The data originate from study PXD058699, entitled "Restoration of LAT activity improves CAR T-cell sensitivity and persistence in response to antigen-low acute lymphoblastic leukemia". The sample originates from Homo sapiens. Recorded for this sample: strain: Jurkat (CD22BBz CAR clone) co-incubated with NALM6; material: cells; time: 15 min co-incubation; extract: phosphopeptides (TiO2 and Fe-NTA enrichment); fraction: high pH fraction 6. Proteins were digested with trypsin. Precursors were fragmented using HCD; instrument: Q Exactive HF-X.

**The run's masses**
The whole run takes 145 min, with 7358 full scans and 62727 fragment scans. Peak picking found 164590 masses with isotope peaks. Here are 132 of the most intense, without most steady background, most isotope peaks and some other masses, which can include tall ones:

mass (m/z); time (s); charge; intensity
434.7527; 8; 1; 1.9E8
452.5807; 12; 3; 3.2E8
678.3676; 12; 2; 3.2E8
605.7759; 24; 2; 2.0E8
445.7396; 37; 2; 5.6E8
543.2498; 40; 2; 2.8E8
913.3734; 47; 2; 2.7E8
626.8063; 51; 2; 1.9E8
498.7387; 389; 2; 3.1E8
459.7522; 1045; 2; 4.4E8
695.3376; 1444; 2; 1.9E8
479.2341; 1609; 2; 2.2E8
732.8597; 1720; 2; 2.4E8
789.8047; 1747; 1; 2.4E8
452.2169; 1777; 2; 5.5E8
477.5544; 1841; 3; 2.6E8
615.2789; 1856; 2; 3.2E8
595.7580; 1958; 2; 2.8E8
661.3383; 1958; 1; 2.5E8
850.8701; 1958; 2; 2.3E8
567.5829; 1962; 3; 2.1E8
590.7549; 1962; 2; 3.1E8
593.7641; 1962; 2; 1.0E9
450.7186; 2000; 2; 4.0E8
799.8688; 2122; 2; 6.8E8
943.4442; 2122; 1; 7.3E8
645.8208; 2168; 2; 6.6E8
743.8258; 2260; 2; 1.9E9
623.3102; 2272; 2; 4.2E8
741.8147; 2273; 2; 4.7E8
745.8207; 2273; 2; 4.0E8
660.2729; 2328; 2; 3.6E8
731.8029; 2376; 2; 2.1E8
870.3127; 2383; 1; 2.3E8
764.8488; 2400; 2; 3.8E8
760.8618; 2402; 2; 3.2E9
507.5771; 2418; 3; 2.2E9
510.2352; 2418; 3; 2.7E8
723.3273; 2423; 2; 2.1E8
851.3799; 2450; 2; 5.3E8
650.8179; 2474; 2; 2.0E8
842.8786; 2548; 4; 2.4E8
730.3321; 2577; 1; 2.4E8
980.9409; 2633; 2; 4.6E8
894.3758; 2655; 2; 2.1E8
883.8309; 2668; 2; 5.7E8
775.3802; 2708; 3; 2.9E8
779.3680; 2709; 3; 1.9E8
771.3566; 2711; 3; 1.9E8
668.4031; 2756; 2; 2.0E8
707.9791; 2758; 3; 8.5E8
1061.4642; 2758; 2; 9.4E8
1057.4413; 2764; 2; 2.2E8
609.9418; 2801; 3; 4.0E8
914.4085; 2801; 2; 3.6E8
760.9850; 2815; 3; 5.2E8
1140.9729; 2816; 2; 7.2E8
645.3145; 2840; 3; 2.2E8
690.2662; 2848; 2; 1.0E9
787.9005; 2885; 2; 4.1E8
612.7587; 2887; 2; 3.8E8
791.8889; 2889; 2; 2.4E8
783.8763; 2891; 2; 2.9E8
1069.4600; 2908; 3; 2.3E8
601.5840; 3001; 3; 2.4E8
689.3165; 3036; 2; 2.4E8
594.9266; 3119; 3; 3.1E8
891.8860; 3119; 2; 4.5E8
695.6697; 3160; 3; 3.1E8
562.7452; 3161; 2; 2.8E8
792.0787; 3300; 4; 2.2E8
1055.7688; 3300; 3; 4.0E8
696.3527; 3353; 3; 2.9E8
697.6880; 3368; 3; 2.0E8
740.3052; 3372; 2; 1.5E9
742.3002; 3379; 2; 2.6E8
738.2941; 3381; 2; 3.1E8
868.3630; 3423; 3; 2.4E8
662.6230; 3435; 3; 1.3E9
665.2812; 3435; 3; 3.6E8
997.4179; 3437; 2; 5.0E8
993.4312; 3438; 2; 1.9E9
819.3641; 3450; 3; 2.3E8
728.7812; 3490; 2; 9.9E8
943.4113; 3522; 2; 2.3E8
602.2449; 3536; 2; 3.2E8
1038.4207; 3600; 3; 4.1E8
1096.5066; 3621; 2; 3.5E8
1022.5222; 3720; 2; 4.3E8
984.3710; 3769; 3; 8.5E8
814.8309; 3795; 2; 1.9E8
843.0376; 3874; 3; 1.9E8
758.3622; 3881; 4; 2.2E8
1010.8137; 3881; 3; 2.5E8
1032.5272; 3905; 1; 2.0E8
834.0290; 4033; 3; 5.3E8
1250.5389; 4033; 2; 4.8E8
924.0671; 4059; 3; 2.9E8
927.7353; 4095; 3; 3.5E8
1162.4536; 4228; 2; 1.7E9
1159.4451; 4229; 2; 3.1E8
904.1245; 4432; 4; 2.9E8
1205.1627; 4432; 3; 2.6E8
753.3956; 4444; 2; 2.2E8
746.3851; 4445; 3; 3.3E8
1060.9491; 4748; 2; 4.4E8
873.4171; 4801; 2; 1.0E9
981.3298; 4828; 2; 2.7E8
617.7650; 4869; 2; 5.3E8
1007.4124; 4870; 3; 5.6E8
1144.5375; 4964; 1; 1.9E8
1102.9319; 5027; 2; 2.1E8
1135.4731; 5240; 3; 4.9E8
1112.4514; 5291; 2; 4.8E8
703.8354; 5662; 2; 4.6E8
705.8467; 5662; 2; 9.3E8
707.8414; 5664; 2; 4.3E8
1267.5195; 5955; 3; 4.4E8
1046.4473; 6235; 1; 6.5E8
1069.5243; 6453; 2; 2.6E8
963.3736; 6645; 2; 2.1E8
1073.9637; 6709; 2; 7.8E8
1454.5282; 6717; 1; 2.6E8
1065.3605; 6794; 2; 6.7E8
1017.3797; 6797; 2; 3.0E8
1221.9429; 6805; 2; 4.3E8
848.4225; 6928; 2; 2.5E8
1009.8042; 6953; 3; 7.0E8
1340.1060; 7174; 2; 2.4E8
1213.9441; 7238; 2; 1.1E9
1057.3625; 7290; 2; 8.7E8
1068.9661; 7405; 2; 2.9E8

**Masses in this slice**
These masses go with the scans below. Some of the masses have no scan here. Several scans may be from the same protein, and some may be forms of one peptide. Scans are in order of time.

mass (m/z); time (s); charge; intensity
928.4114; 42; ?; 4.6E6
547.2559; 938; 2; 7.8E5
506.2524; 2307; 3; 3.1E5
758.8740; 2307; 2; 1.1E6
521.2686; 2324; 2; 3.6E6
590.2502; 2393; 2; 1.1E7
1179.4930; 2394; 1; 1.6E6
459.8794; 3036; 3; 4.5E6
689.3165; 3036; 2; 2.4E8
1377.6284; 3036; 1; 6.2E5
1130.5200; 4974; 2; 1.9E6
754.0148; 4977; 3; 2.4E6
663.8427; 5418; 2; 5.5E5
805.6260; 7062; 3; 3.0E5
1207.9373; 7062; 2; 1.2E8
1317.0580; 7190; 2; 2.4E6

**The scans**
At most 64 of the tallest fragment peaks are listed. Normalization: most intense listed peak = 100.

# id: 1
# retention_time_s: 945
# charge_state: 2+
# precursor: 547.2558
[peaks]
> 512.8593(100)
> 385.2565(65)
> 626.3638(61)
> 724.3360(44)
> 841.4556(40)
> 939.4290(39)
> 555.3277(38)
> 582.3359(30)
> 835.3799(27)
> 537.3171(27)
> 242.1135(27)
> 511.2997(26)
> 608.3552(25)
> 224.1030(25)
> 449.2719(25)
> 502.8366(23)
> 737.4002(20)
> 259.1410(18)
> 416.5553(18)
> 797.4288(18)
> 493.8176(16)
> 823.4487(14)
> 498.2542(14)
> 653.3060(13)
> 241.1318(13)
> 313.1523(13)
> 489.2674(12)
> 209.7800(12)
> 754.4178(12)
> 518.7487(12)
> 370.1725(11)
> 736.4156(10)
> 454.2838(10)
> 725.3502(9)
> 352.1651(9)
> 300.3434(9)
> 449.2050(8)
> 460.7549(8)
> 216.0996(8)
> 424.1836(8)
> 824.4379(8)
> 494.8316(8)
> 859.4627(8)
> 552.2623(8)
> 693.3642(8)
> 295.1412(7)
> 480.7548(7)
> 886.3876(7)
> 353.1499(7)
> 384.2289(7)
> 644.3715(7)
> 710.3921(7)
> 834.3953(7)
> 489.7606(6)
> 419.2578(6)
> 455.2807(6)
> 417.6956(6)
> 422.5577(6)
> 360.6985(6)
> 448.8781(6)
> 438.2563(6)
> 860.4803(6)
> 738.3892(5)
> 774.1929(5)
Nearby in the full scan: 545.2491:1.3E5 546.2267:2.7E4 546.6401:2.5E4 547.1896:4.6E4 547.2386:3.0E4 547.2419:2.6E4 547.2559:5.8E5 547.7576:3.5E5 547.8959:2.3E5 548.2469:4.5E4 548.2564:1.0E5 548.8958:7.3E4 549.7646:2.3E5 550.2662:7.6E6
Proposed sequence: GPSQATS[Phospho]PIR [confident]
From: [F-actin]-monooxygenase MICAL3 (MICAL3, Q7RTP6)
What each peak is: 216.0996 int(SQ), 224.1030 b_3-H2O, 242.1135 b_3, 295.1412 int(PSQ-H2O), 313.1523 int(PSQ), 352.1651 b_4-H2O, 353.1499 b_4-NH3, 370.1725 b_4, 385.2565 y_3, 417.6956 y_7-H2O++, 424.1836 b_5-NH3, 454.2838 y_4-H3PO4, 518.7487 y_9++, 552.2623 y_4, 555.3277 y_5-H3PO4, 626.3638 y_6-H3PO4, 653.3060 y_5, 724.3360 y_6, 754.4178 y_7-H3PO4, 834.3953 y_7-H2O, 835.3799 y_7-NH3, 841.4556 y_8-H3PO4, 939.4290 y_8

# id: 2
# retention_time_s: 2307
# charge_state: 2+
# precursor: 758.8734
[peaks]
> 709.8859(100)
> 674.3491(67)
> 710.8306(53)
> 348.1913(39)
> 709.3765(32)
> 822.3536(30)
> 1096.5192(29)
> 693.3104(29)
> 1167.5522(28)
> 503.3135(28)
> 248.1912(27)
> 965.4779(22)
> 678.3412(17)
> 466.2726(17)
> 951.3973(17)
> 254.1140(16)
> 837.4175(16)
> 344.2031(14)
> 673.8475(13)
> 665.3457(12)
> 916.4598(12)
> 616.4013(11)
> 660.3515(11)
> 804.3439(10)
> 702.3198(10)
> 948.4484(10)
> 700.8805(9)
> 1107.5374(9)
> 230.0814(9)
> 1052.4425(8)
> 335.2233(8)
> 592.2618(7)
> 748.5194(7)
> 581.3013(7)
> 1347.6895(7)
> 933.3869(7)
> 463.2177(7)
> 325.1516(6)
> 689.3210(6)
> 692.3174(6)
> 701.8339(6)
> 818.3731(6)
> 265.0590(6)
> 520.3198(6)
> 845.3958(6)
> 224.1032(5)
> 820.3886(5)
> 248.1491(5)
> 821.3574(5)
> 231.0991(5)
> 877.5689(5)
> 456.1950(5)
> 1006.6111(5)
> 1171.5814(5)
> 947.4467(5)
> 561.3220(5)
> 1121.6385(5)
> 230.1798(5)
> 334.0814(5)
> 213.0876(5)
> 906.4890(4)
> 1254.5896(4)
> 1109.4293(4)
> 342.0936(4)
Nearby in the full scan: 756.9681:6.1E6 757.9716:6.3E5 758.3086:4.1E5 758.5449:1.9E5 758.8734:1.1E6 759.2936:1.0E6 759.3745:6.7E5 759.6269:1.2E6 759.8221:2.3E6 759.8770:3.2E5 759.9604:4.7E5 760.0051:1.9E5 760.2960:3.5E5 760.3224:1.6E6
Proposed sequence: VS[Phospho]EDEEK[Label:2H(4)]LPASPK[Label:2H(4)] [confident]
From: [F-actin]-monooxygenase MICAL3 (MICAL3, Q7RTP6)
What each peak is: 230.1798 y_2-H2O, 248.1912 y_2, 335.2233 y_3, 503.3135 y_5, 561.3220 y_10++, 616.4013 y_6, 660.3515 y_12-H3PO4++, 709.8859 precursor-H3PO4++, 748.5194 y_7, 877.5689 y_8, 916.4598 b_8-H3PO4, 1006.6111 y_9, 1121.6385 y_10, 1171.5814 b_11-H3PO4

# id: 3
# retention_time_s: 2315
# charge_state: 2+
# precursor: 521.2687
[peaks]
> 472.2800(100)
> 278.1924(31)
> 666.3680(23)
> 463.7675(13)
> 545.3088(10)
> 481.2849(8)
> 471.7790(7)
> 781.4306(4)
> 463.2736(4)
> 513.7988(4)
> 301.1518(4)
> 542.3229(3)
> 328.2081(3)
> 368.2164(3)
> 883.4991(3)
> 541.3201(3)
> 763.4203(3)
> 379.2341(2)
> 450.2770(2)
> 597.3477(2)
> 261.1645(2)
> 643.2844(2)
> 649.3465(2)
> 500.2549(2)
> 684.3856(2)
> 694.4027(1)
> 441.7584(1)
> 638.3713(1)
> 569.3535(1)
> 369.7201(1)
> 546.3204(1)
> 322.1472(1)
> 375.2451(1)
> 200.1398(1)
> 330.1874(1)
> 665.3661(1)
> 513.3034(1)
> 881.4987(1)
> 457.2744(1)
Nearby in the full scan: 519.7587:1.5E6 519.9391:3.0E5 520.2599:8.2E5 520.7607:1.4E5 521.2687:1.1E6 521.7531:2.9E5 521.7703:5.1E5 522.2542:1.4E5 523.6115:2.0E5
Proposed sequence: R[Label:13C(6)]SSLFS[Phospho]PR[Label:13C(6)] [confident]
From: [F-actin]-monooxygenase MICAL3 (MICAL3, Q7RTP6)
What each peak is: 261.1645 y_2-NH3, 278.1924 y_2, 450.2770 b_4, 472.2800 precursor-H3PO4++, 569.3535 a_5, 597.3477 b_5, 666.3680 b_6-H3PO4, 694.4027 y_6-H3PO4, 763.4203 b_7-H3PO4, 781.4306 y_7-H3PO4

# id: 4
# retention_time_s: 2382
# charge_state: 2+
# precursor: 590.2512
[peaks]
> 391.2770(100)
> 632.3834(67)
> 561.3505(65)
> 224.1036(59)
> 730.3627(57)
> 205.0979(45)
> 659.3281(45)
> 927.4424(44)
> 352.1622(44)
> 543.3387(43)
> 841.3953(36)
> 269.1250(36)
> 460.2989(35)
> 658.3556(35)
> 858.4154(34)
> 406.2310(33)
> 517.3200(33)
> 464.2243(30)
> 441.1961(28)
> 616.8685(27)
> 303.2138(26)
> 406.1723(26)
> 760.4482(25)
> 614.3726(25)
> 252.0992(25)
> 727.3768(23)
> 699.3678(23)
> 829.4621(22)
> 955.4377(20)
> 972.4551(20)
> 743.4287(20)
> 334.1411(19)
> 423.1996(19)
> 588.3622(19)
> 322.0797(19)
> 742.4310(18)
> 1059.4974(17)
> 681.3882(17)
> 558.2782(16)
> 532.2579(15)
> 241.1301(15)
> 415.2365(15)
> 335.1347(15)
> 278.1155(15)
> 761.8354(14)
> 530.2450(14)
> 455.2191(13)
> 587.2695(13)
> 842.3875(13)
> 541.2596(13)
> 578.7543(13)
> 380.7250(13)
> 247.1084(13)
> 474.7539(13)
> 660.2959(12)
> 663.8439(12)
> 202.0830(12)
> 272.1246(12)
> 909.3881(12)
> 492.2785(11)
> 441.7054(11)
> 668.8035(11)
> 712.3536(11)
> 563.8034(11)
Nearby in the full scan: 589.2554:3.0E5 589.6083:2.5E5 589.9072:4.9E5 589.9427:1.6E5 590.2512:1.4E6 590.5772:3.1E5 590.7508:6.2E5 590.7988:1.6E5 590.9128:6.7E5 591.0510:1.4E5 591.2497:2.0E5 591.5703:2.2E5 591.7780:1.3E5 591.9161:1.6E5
Proposed sequence: GPS[Phospho]QATS[Phospho]PIR[Label:13C(6)] [confident]
From: [F-actin]-monooxygenase MICAL3 (MICAL3, Q7RTP6)
What each peak is: 224.1036 b_3-H3PO4, 322.0797 b_3, 352.1622 b_4-H3PO4, 380.7250 y_7-H3PO4++, 391.2770 y_3, 423.1996 b_5-H3PO4, 460.2989 y_4-H3PO4, 464.2243 y_8-H3PO4++, 541.2596 precursor-H3PO4++, 558.2782 y_4, 561.3505 y_5-H3PO4, 632.3834 y_6-H3PO4, 659.3281 y_5, 712.3536 y_6-H2O, 730.3627 y_6, 760.4482 y_7-H3PO4, 841.3953 y_7-NH3, 858.4154 y_7, 927.4424 y_8-H3PO4

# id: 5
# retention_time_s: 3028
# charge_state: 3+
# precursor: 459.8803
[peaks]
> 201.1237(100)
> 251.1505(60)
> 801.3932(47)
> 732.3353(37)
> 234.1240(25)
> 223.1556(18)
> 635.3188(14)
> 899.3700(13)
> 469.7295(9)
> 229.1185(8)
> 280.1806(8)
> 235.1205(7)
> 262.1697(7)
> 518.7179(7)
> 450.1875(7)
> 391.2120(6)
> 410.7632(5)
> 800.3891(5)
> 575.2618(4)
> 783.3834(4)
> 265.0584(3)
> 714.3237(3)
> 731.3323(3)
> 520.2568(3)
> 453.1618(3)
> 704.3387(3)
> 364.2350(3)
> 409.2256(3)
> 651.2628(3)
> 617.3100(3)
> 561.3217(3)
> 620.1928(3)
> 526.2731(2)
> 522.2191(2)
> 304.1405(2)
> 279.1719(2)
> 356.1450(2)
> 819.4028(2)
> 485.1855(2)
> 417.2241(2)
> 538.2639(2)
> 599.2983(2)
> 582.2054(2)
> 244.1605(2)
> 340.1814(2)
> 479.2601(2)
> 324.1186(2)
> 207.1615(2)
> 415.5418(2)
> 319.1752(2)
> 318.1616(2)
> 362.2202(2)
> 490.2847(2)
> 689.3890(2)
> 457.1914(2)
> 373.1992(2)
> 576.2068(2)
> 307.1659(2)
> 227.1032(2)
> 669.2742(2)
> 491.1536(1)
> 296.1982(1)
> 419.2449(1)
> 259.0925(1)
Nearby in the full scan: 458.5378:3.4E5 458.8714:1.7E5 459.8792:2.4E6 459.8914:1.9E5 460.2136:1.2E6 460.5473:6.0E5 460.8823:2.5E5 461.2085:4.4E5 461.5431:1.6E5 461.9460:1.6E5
Proposed sequence: DLLHPS[Phospho]PEEEK[Label:2H(4)] [confident]
From: Small ribosomal subunit protein eS27 (RPS27, P42677)
What each peak is: 201.1237 a_2, 223.1556 int(LH-CO), 227.1032 int(PE), 229.1185 b_2, 235.1205 int(HP), 251.1505 int(LH), 259.0925 int(EE), 262.1697 y_2-H2O, 265.0584 int(PS[Phospho]), 280.1806 y_2, 318.1616 y_5++, 356.1450 int(PEE), 364.2350 int(LLH), 391.2120 y_3-H2O, 409.2256 y_3, 450.1875 y_7++, 469.7295 y_8-H3PO4++, 479.2601 b_4, 485.1855 int(PEEE), 491.1536 int(PS[Phospho]PE), 518.7179 y_8++, 520.2568 y_4-H2O, 526.2731 y_9-H3PO4++, 538.2639 y_4, 575.2618 y_9++, 617.3100 y_5-H2O, 620.1928 int(PS[Phospho]PEE), 635.3188 y_5, 704.3387 y_6-H3PO4, 801.3932 y_7-H3PO4, 899.3700 y_7

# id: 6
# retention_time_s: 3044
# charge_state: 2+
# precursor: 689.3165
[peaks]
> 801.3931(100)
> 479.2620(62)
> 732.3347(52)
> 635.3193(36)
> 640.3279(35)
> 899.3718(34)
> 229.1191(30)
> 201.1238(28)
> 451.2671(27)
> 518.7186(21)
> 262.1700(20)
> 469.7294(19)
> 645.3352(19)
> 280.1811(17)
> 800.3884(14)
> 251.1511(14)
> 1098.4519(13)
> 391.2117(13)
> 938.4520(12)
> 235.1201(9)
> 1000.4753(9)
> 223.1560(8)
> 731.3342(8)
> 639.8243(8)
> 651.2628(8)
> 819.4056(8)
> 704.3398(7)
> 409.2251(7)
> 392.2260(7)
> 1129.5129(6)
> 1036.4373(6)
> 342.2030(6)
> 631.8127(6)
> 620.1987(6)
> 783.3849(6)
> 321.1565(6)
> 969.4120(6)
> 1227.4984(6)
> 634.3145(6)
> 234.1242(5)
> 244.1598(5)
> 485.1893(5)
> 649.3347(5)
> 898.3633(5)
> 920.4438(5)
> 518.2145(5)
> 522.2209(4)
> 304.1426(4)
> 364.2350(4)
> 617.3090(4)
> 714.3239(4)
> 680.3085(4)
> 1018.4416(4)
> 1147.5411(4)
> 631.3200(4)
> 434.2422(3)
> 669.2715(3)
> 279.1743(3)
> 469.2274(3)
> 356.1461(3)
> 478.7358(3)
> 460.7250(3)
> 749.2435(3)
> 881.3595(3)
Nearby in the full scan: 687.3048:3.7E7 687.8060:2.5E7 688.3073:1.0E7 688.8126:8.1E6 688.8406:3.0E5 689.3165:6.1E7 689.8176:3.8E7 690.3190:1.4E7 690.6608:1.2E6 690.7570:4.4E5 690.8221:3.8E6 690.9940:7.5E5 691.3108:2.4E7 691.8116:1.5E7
The same neutral mass as scan 5, in a different charge state and at about the same time. Shared peaks include that scan's b_2, b_4, y_2, y_3, y_5, y_7 and y_8++.
Proposed sequence: DLLHPS[Phospho]PEEEK[Label:2H(4)] [confident]
From: Small ribosomal subunit protein eS27 (RPS27, P42677)
What each peak is: 201.1238 a_2, 223.1560 int(LH-CO), 229.1191 b_2, 235.1201 int(HP), 251.1511 int(LH), 262.1700 y_2-H2O, 280.1811 y_2, 342.2030 b_3, 356.1461 int(PEE), 364.2350 int(LLH), 391.2117 y_3-H2O, 409.2251 y_3, 451.2671 a_4, 469.7294 y_8-H3PO4++, 479.2620 b_4, 485.1893 int(PEEE), 518.7186 y_8++, 617.3090 y_5-H2O, 620.1987 int(PS[Phospho]PEE), 635.3193 y_5, 640.3279 precursor-H3PO4++, 645.3352 b_6-H3PO4, 680.3085 precursor-H2O++, 704.3398 y_6-H3PO4, 749.2435 int(PS[Phospho]PEEE), 801.3931 y_7-H3PO4, 881.3595 y_7-H2O, 899.3718 y_7, 938.4520 y_8-H3PO4, 969.4120 b_8, 1000.4753 b_9-H3PO4, 1036.4373 y_8, 1098.4519 b_9, 1129.5129 b_10-H3PO4, 1227.4984 b_10

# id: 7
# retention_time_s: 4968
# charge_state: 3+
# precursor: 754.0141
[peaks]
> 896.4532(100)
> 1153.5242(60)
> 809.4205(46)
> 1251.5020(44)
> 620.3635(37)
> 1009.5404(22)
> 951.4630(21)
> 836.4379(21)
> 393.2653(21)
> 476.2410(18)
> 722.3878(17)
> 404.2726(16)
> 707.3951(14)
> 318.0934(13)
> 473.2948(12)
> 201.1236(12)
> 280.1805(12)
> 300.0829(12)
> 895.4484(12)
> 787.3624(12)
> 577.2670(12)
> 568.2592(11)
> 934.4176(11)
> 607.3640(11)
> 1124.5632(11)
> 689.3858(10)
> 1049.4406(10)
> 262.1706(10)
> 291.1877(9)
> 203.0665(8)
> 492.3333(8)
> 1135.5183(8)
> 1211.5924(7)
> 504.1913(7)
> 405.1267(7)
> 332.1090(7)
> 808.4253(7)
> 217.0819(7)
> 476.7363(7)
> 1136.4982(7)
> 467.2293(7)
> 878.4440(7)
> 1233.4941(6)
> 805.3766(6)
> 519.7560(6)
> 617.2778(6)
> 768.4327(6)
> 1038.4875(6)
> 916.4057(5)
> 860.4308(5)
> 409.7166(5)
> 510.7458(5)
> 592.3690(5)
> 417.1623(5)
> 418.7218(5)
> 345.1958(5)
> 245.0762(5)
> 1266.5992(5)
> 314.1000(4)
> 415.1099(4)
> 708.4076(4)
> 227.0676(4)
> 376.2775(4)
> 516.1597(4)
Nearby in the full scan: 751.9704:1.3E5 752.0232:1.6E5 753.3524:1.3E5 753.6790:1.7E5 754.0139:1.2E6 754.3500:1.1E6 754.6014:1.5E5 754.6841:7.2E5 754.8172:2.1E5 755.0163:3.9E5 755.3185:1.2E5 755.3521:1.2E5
Proposed sequence: R[Label:13C(6)]QLS[Phospho]FSEDSDLSSDDVLEK[Label:2H(4)] [confident]
From: [F-actin]-monooxygenase MICAL3 (MICAL3, Q7RTP6)
What each peak is: 201.1236 int(LS), 203.0665 int(DS), 217.0819 int(SE), 227.0676 int(ED-H2O), 245.0762 int(ED), 262.1706 y_2-H2O, 280.1805 y_2, 291.1877 b_2, 300.0829 int(DSD-H2O), 314.1000 int(SED-H2O), 318.0934 int(DSD), 332.1090 int(SED), 376.2775 a_3, 393.2653 y_3, 404.2726 b_3, 405.1267 int(SSDD), 417.1623 int(SDDV), 418.7218 b_7-H3PO4++, 473.2948 b_4-H3PO4, 476.2410 b_8-H3PO4++, 492.3333 y_4, 519.7560 b_9-H3PO4++, 577.2670 b_10-H3PO4++, 607.3640 y_5, 620.3635 b_5-H3PO4, 707.3951 b_6-H3PO4, 722.3878 y_6, 787.3624 b_6-H2O, 805.3766 b_6, 809.4205 y_7, 836.4379 b_7-H3PO4, 878.4440 y_8-H2O, 896.4532 y_8, 916.4057 b_7-H2O, 934.4176 b_7, 951.4630 b_8-H3PO4, 1009.5404 y_9, 1038.4875 b_9-H3PO4, 1049.4406 b_8, 1124.5632 y_10, 1153.5242 b_10-H3PO4, 1211.5924 y_11, 1233.4941 b_10-H2O, 1251.5020 b_10, 1266.5992 b_11-H3PO4

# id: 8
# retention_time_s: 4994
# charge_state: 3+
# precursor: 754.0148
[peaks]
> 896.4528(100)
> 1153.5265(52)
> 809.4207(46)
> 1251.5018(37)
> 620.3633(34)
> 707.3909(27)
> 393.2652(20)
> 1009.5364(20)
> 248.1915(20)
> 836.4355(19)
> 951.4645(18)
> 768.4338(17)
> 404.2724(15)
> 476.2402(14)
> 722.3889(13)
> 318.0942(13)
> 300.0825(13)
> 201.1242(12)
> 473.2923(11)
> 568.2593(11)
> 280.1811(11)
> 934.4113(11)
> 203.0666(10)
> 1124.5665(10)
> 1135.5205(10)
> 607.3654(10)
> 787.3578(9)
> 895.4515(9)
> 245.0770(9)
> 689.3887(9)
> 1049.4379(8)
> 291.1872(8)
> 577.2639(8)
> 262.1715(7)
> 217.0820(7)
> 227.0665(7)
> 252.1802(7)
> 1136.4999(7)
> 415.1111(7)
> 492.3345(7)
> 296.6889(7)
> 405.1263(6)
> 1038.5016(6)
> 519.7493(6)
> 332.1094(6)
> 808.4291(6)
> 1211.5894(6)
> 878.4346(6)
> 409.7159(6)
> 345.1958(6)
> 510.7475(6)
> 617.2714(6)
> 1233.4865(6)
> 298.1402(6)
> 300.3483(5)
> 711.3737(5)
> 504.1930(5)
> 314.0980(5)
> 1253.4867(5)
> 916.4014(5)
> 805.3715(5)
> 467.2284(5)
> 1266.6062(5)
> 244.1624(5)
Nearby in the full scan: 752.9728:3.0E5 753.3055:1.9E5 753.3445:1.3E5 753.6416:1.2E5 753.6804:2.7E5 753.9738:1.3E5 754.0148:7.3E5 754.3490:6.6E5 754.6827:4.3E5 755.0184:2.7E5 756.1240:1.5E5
The same precursor as scan 7 and at about the same time. Shared peaks include that scan's y_4, y_5, y_6, y_7, y_8, y_9, y_10 and y_11.
Proposed sequence: R[Label:13C(6)]QLS[Phospho]FSEDSDLSSDDVLEK[Label:2H(4)] [confident]
From: [F-actin]-monooxygenase MICAL3 (MICAL3, Q7RTP6)
What each peak is: 201.1242 int(LS), 203.0666 int(DS), 217.0820 int(SE), 227.0665 int(ED-H2O), 245.0770 int(ED), 262.1715 y_2-H2O, 280.1811 y_2, 291.1872 b_2, 300.0825 int(DSD-H2O), 314.0980 int(SED-H2O), 318.0942 int(DSD), 332.1094 int(SED), 393.2652 y_3, 404.2724 b_3, 405.1263 int(SSDD), 473.2923 b_4-H3PO4, 476.2402 b_8-H3PO4++, 492.3345 y_4, 519.7493 b_9-H3PO4++, 577.2639 b_10-H3PO4++, 607.3654 y_5, 620.3633 b_5-H3PO4, 707.3909 b_6-H3PO4, 722.3889 y_6, 787.3578 b_6-H2O, 805.3715 b_6, 809.4207 y_7, 836.4355 b_7-H3PO4, 878.4346 y_8-H2O, 896.4528 y_8, 916.4014 b_7-H2O, 934.4113 b_7, 951.4645 b_8-H3PO4, 1009.5364 y_9, 1038.5016 b_9-H3PO4, 1049.4379 b_8, 1124.5665 y_10, 1153.5265 b_10-H3PO4, 1211.5894 y_11, 1233.4865 b_10-H2O, 1251.5018 b_10, 1266.6062 b_11-H3PO4

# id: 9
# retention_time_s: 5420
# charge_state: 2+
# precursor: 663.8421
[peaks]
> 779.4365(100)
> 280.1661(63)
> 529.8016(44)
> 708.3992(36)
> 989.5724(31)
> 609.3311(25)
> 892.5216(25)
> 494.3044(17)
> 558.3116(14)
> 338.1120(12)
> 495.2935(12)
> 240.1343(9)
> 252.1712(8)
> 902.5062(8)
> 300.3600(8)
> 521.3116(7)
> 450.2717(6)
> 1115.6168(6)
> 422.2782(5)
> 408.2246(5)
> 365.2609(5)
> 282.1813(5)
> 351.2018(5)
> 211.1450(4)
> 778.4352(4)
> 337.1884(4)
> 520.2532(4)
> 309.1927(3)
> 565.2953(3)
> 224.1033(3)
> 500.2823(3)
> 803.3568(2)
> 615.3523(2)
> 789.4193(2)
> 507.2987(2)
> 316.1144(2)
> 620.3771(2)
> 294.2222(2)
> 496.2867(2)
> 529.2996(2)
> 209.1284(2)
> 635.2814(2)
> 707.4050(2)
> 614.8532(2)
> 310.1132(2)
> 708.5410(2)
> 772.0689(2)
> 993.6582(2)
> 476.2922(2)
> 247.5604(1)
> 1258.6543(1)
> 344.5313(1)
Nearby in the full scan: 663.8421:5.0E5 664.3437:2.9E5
Proposed sequence: LGS[Phospho]PLAVDEALR[Label:13C(6)] [confident]
From: [F-actin]-monooxygenase MICAL3 (MICAL3, Q7RTP6)
What each peak is: 211.1450 int(PL), 240.1343 b_3-H3PO4, 282.1813 int(PLA), 294.2222 y_2, 310.1132 a_3, 316.1144 int(DEA), 337.1884 b_4-H3PO4, 338.1120 b_3, 365.2609 y_3, 450.2717 b_5-H3PO4, 476.2922 y_4-H2O, 494.3044 y_4, 495.2935 y_9++, 521.3116 b_6-H3PO4, 529.8016 y_10-H3PO4++, 558.3116 y_11-H3PO4++, 609.3311 y_5, 614.8532 precursor-H3PO4++, 615.3523 precursor-H3PO4++ isotope, 620.3771 b_7-H3PO4, 708.3992 y_6, 779.4365 y_7, 892.5216 y_8, 989.5724 y_9, 1115.6168 y_11-H3PO4

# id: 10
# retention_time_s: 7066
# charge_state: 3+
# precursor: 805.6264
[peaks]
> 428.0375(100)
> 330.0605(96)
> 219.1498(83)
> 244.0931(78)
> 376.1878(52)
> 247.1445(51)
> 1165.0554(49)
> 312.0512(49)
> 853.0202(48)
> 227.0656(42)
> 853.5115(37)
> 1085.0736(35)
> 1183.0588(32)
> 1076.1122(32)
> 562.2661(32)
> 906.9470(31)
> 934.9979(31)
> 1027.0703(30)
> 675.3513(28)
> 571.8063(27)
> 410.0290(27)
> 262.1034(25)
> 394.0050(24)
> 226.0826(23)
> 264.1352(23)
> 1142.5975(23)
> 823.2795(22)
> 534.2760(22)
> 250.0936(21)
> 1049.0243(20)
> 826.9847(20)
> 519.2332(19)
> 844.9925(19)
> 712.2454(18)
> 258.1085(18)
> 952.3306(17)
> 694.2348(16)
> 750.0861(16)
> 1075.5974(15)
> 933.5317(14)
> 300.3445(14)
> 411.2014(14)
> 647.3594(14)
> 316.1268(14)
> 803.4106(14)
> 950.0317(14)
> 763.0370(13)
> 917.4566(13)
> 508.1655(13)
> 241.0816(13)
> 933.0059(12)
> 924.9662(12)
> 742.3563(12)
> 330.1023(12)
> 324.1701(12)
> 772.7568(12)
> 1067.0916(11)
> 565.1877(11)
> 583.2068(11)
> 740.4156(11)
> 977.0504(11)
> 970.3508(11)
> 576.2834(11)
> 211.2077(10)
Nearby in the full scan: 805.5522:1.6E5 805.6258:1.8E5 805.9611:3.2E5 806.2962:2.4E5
Proposed sequence: FVEWLQNAEEES[Phospho]ES[Phospho]EGEEN [probable]
From: eIF5-mimic protein 1 (BZW2, Q9Y6E2)
What each peak is: 219.1498 a_2, 244.0931 y_2-H2O, 247.1445 b_2, 262.1034 y_2, 376.1878 b_3, 534.2760 a_4, 562.2661 b_4, 647.3594 a_5, 675.3513 b_5, 803.4106 b_6, 917.4566 b_7

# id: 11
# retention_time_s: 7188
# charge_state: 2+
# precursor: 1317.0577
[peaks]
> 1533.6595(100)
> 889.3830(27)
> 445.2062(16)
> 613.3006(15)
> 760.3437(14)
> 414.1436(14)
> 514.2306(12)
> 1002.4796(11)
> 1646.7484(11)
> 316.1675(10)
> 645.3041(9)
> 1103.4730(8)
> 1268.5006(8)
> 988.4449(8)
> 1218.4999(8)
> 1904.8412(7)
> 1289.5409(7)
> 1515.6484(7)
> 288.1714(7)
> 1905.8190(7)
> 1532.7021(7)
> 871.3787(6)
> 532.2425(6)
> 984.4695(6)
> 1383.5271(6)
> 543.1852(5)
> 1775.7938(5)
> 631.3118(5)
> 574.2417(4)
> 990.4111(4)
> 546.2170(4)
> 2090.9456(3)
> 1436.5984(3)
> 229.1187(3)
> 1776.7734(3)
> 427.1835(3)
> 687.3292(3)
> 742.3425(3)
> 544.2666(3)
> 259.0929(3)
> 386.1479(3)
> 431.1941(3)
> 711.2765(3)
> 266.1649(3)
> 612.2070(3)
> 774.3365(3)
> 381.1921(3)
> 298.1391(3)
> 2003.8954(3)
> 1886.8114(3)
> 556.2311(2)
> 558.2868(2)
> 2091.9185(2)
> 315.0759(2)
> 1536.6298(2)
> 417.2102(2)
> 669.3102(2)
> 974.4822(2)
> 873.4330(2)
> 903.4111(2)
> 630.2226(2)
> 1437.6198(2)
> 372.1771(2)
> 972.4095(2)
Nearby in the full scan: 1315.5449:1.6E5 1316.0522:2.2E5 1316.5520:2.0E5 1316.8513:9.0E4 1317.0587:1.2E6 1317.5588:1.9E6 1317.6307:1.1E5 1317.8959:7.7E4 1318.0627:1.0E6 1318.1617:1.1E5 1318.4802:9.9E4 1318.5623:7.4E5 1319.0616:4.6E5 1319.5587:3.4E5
Proposed sequence: S[Phospho]FVESVEEIPFADDVEDTYDDK[Label:2H(4)] [confident]
From: [F-actin]-monooxygenase MICAL3 (MICAL3, Q7RTP6)
What each peak is: 229.1187 int(VE), 259.0929 int(EE), 266.1649 y_2, 315.0759 b_2, 316.1675 b_3-H3PO4, 372.1771 int(EEI), 381.1921 y_3, 386.1479 a_3, 414.1436 b_3, 431.1941 int(PFAD), 445.2062 b_4-H3PO4, 532.2425 b_5-H3PO4, 543.1852 b_4, 612.2070 b_5-H2O, 630.2226 b_5, 631.3118 b_6-H3PO4, 645.3041 y_5, 711.2765 b_6-H2O, 760.3437 y_6, 871.3787 y_7-H2O, 889.3830 y_7, 988.4449 y_8, 1002.4796 b_9-H3PO4, 1103.4730 y_9, 1218.4999 y_10, 1289.5409 y_11, 1436.5984 y_12, 1515.6484 y_13-H2O, 1533.6595 y_13, 1646.7484 y_14, 1775.7938 y_15, 1886.8114 y_16-H2O, 1904.8412 y_16, 2003.8954 y_17, 2090.9456 y_18

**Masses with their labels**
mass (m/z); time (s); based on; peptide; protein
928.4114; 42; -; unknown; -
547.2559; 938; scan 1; GPSQATS[Phospho]PIR; MICAL3
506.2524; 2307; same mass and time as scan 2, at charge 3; VS[Phospho]EDEEK[Label:2H(4)]LPASPK[Label:2H(4)]; MICAL3
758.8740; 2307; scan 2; VS[Phospho]EDEEK[Label:2H(4)]LPASPK[Label:2H(4)]; MICAL3
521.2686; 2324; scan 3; R[Label:13C(6)]SSLFS[Phospho]PR[Label:13C(6)]; MICAL3
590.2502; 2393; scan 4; GPS[Phospho]QATS[Phospho]PIR[Label:13C(6)]; MICAL3
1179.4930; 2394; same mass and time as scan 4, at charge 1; GPS[Phospho]QATS[Phospho]PIR[Label:13C(6)]; MICAL3
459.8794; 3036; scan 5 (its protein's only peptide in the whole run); DLLHPS[Phospho]PEEEK[Label:2H(4)]; RPS27 (rests on one peptide)
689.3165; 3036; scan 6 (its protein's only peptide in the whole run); DLLHPS[Phospho]PEEEK[Label:2H(4)]; RPS27 (rests on one peptide)
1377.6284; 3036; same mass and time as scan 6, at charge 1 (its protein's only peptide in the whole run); DLLHPS[Phospho]PEEEK[Label:2H(4)]; RPS27 (rests on one peptide)
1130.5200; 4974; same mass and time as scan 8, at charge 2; R[Label:13C(6)]QLS[Phospho]FSEDSDLSSDDVLEK[Label:2H(4)]; MICAL3
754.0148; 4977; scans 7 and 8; R[Label:13C(6)]QLS[Phospho]FSEDSDLSSDDVLEK[Label:2H(4)]; MICAL3
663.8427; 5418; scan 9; LGS[Phospho]PLAVDEALR[Label:13C(6)]; MICAL3
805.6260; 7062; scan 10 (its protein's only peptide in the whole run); FVEWLQNAEEES[Phospho]ES[Phospho]EGEEN; BZW2 (rests on one peptide)
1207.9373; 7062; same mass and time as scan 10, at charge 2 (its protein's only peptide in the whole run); FVEWLQNAEEES[Phospho]ES[Phospho]EGEEN; BZW2 (rests on one peptide)
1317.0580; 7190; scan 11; S[Phospho]FVESVEEIPFADDVEDTYDDK[Label:2H(4)]; MICAL3

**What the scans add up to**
- Scans 1, 2, 3, 4, 7, 8, 9 and 11: 6 peptides of [F-actin]-monooxygenase MICAL3 (MICAL3, Q7RTP6). These scans cover residues 1133-1145, 1150-1159, 1308-1319, 1512-1533, 1699-1706 and 1789-1807 of its 2002 residues.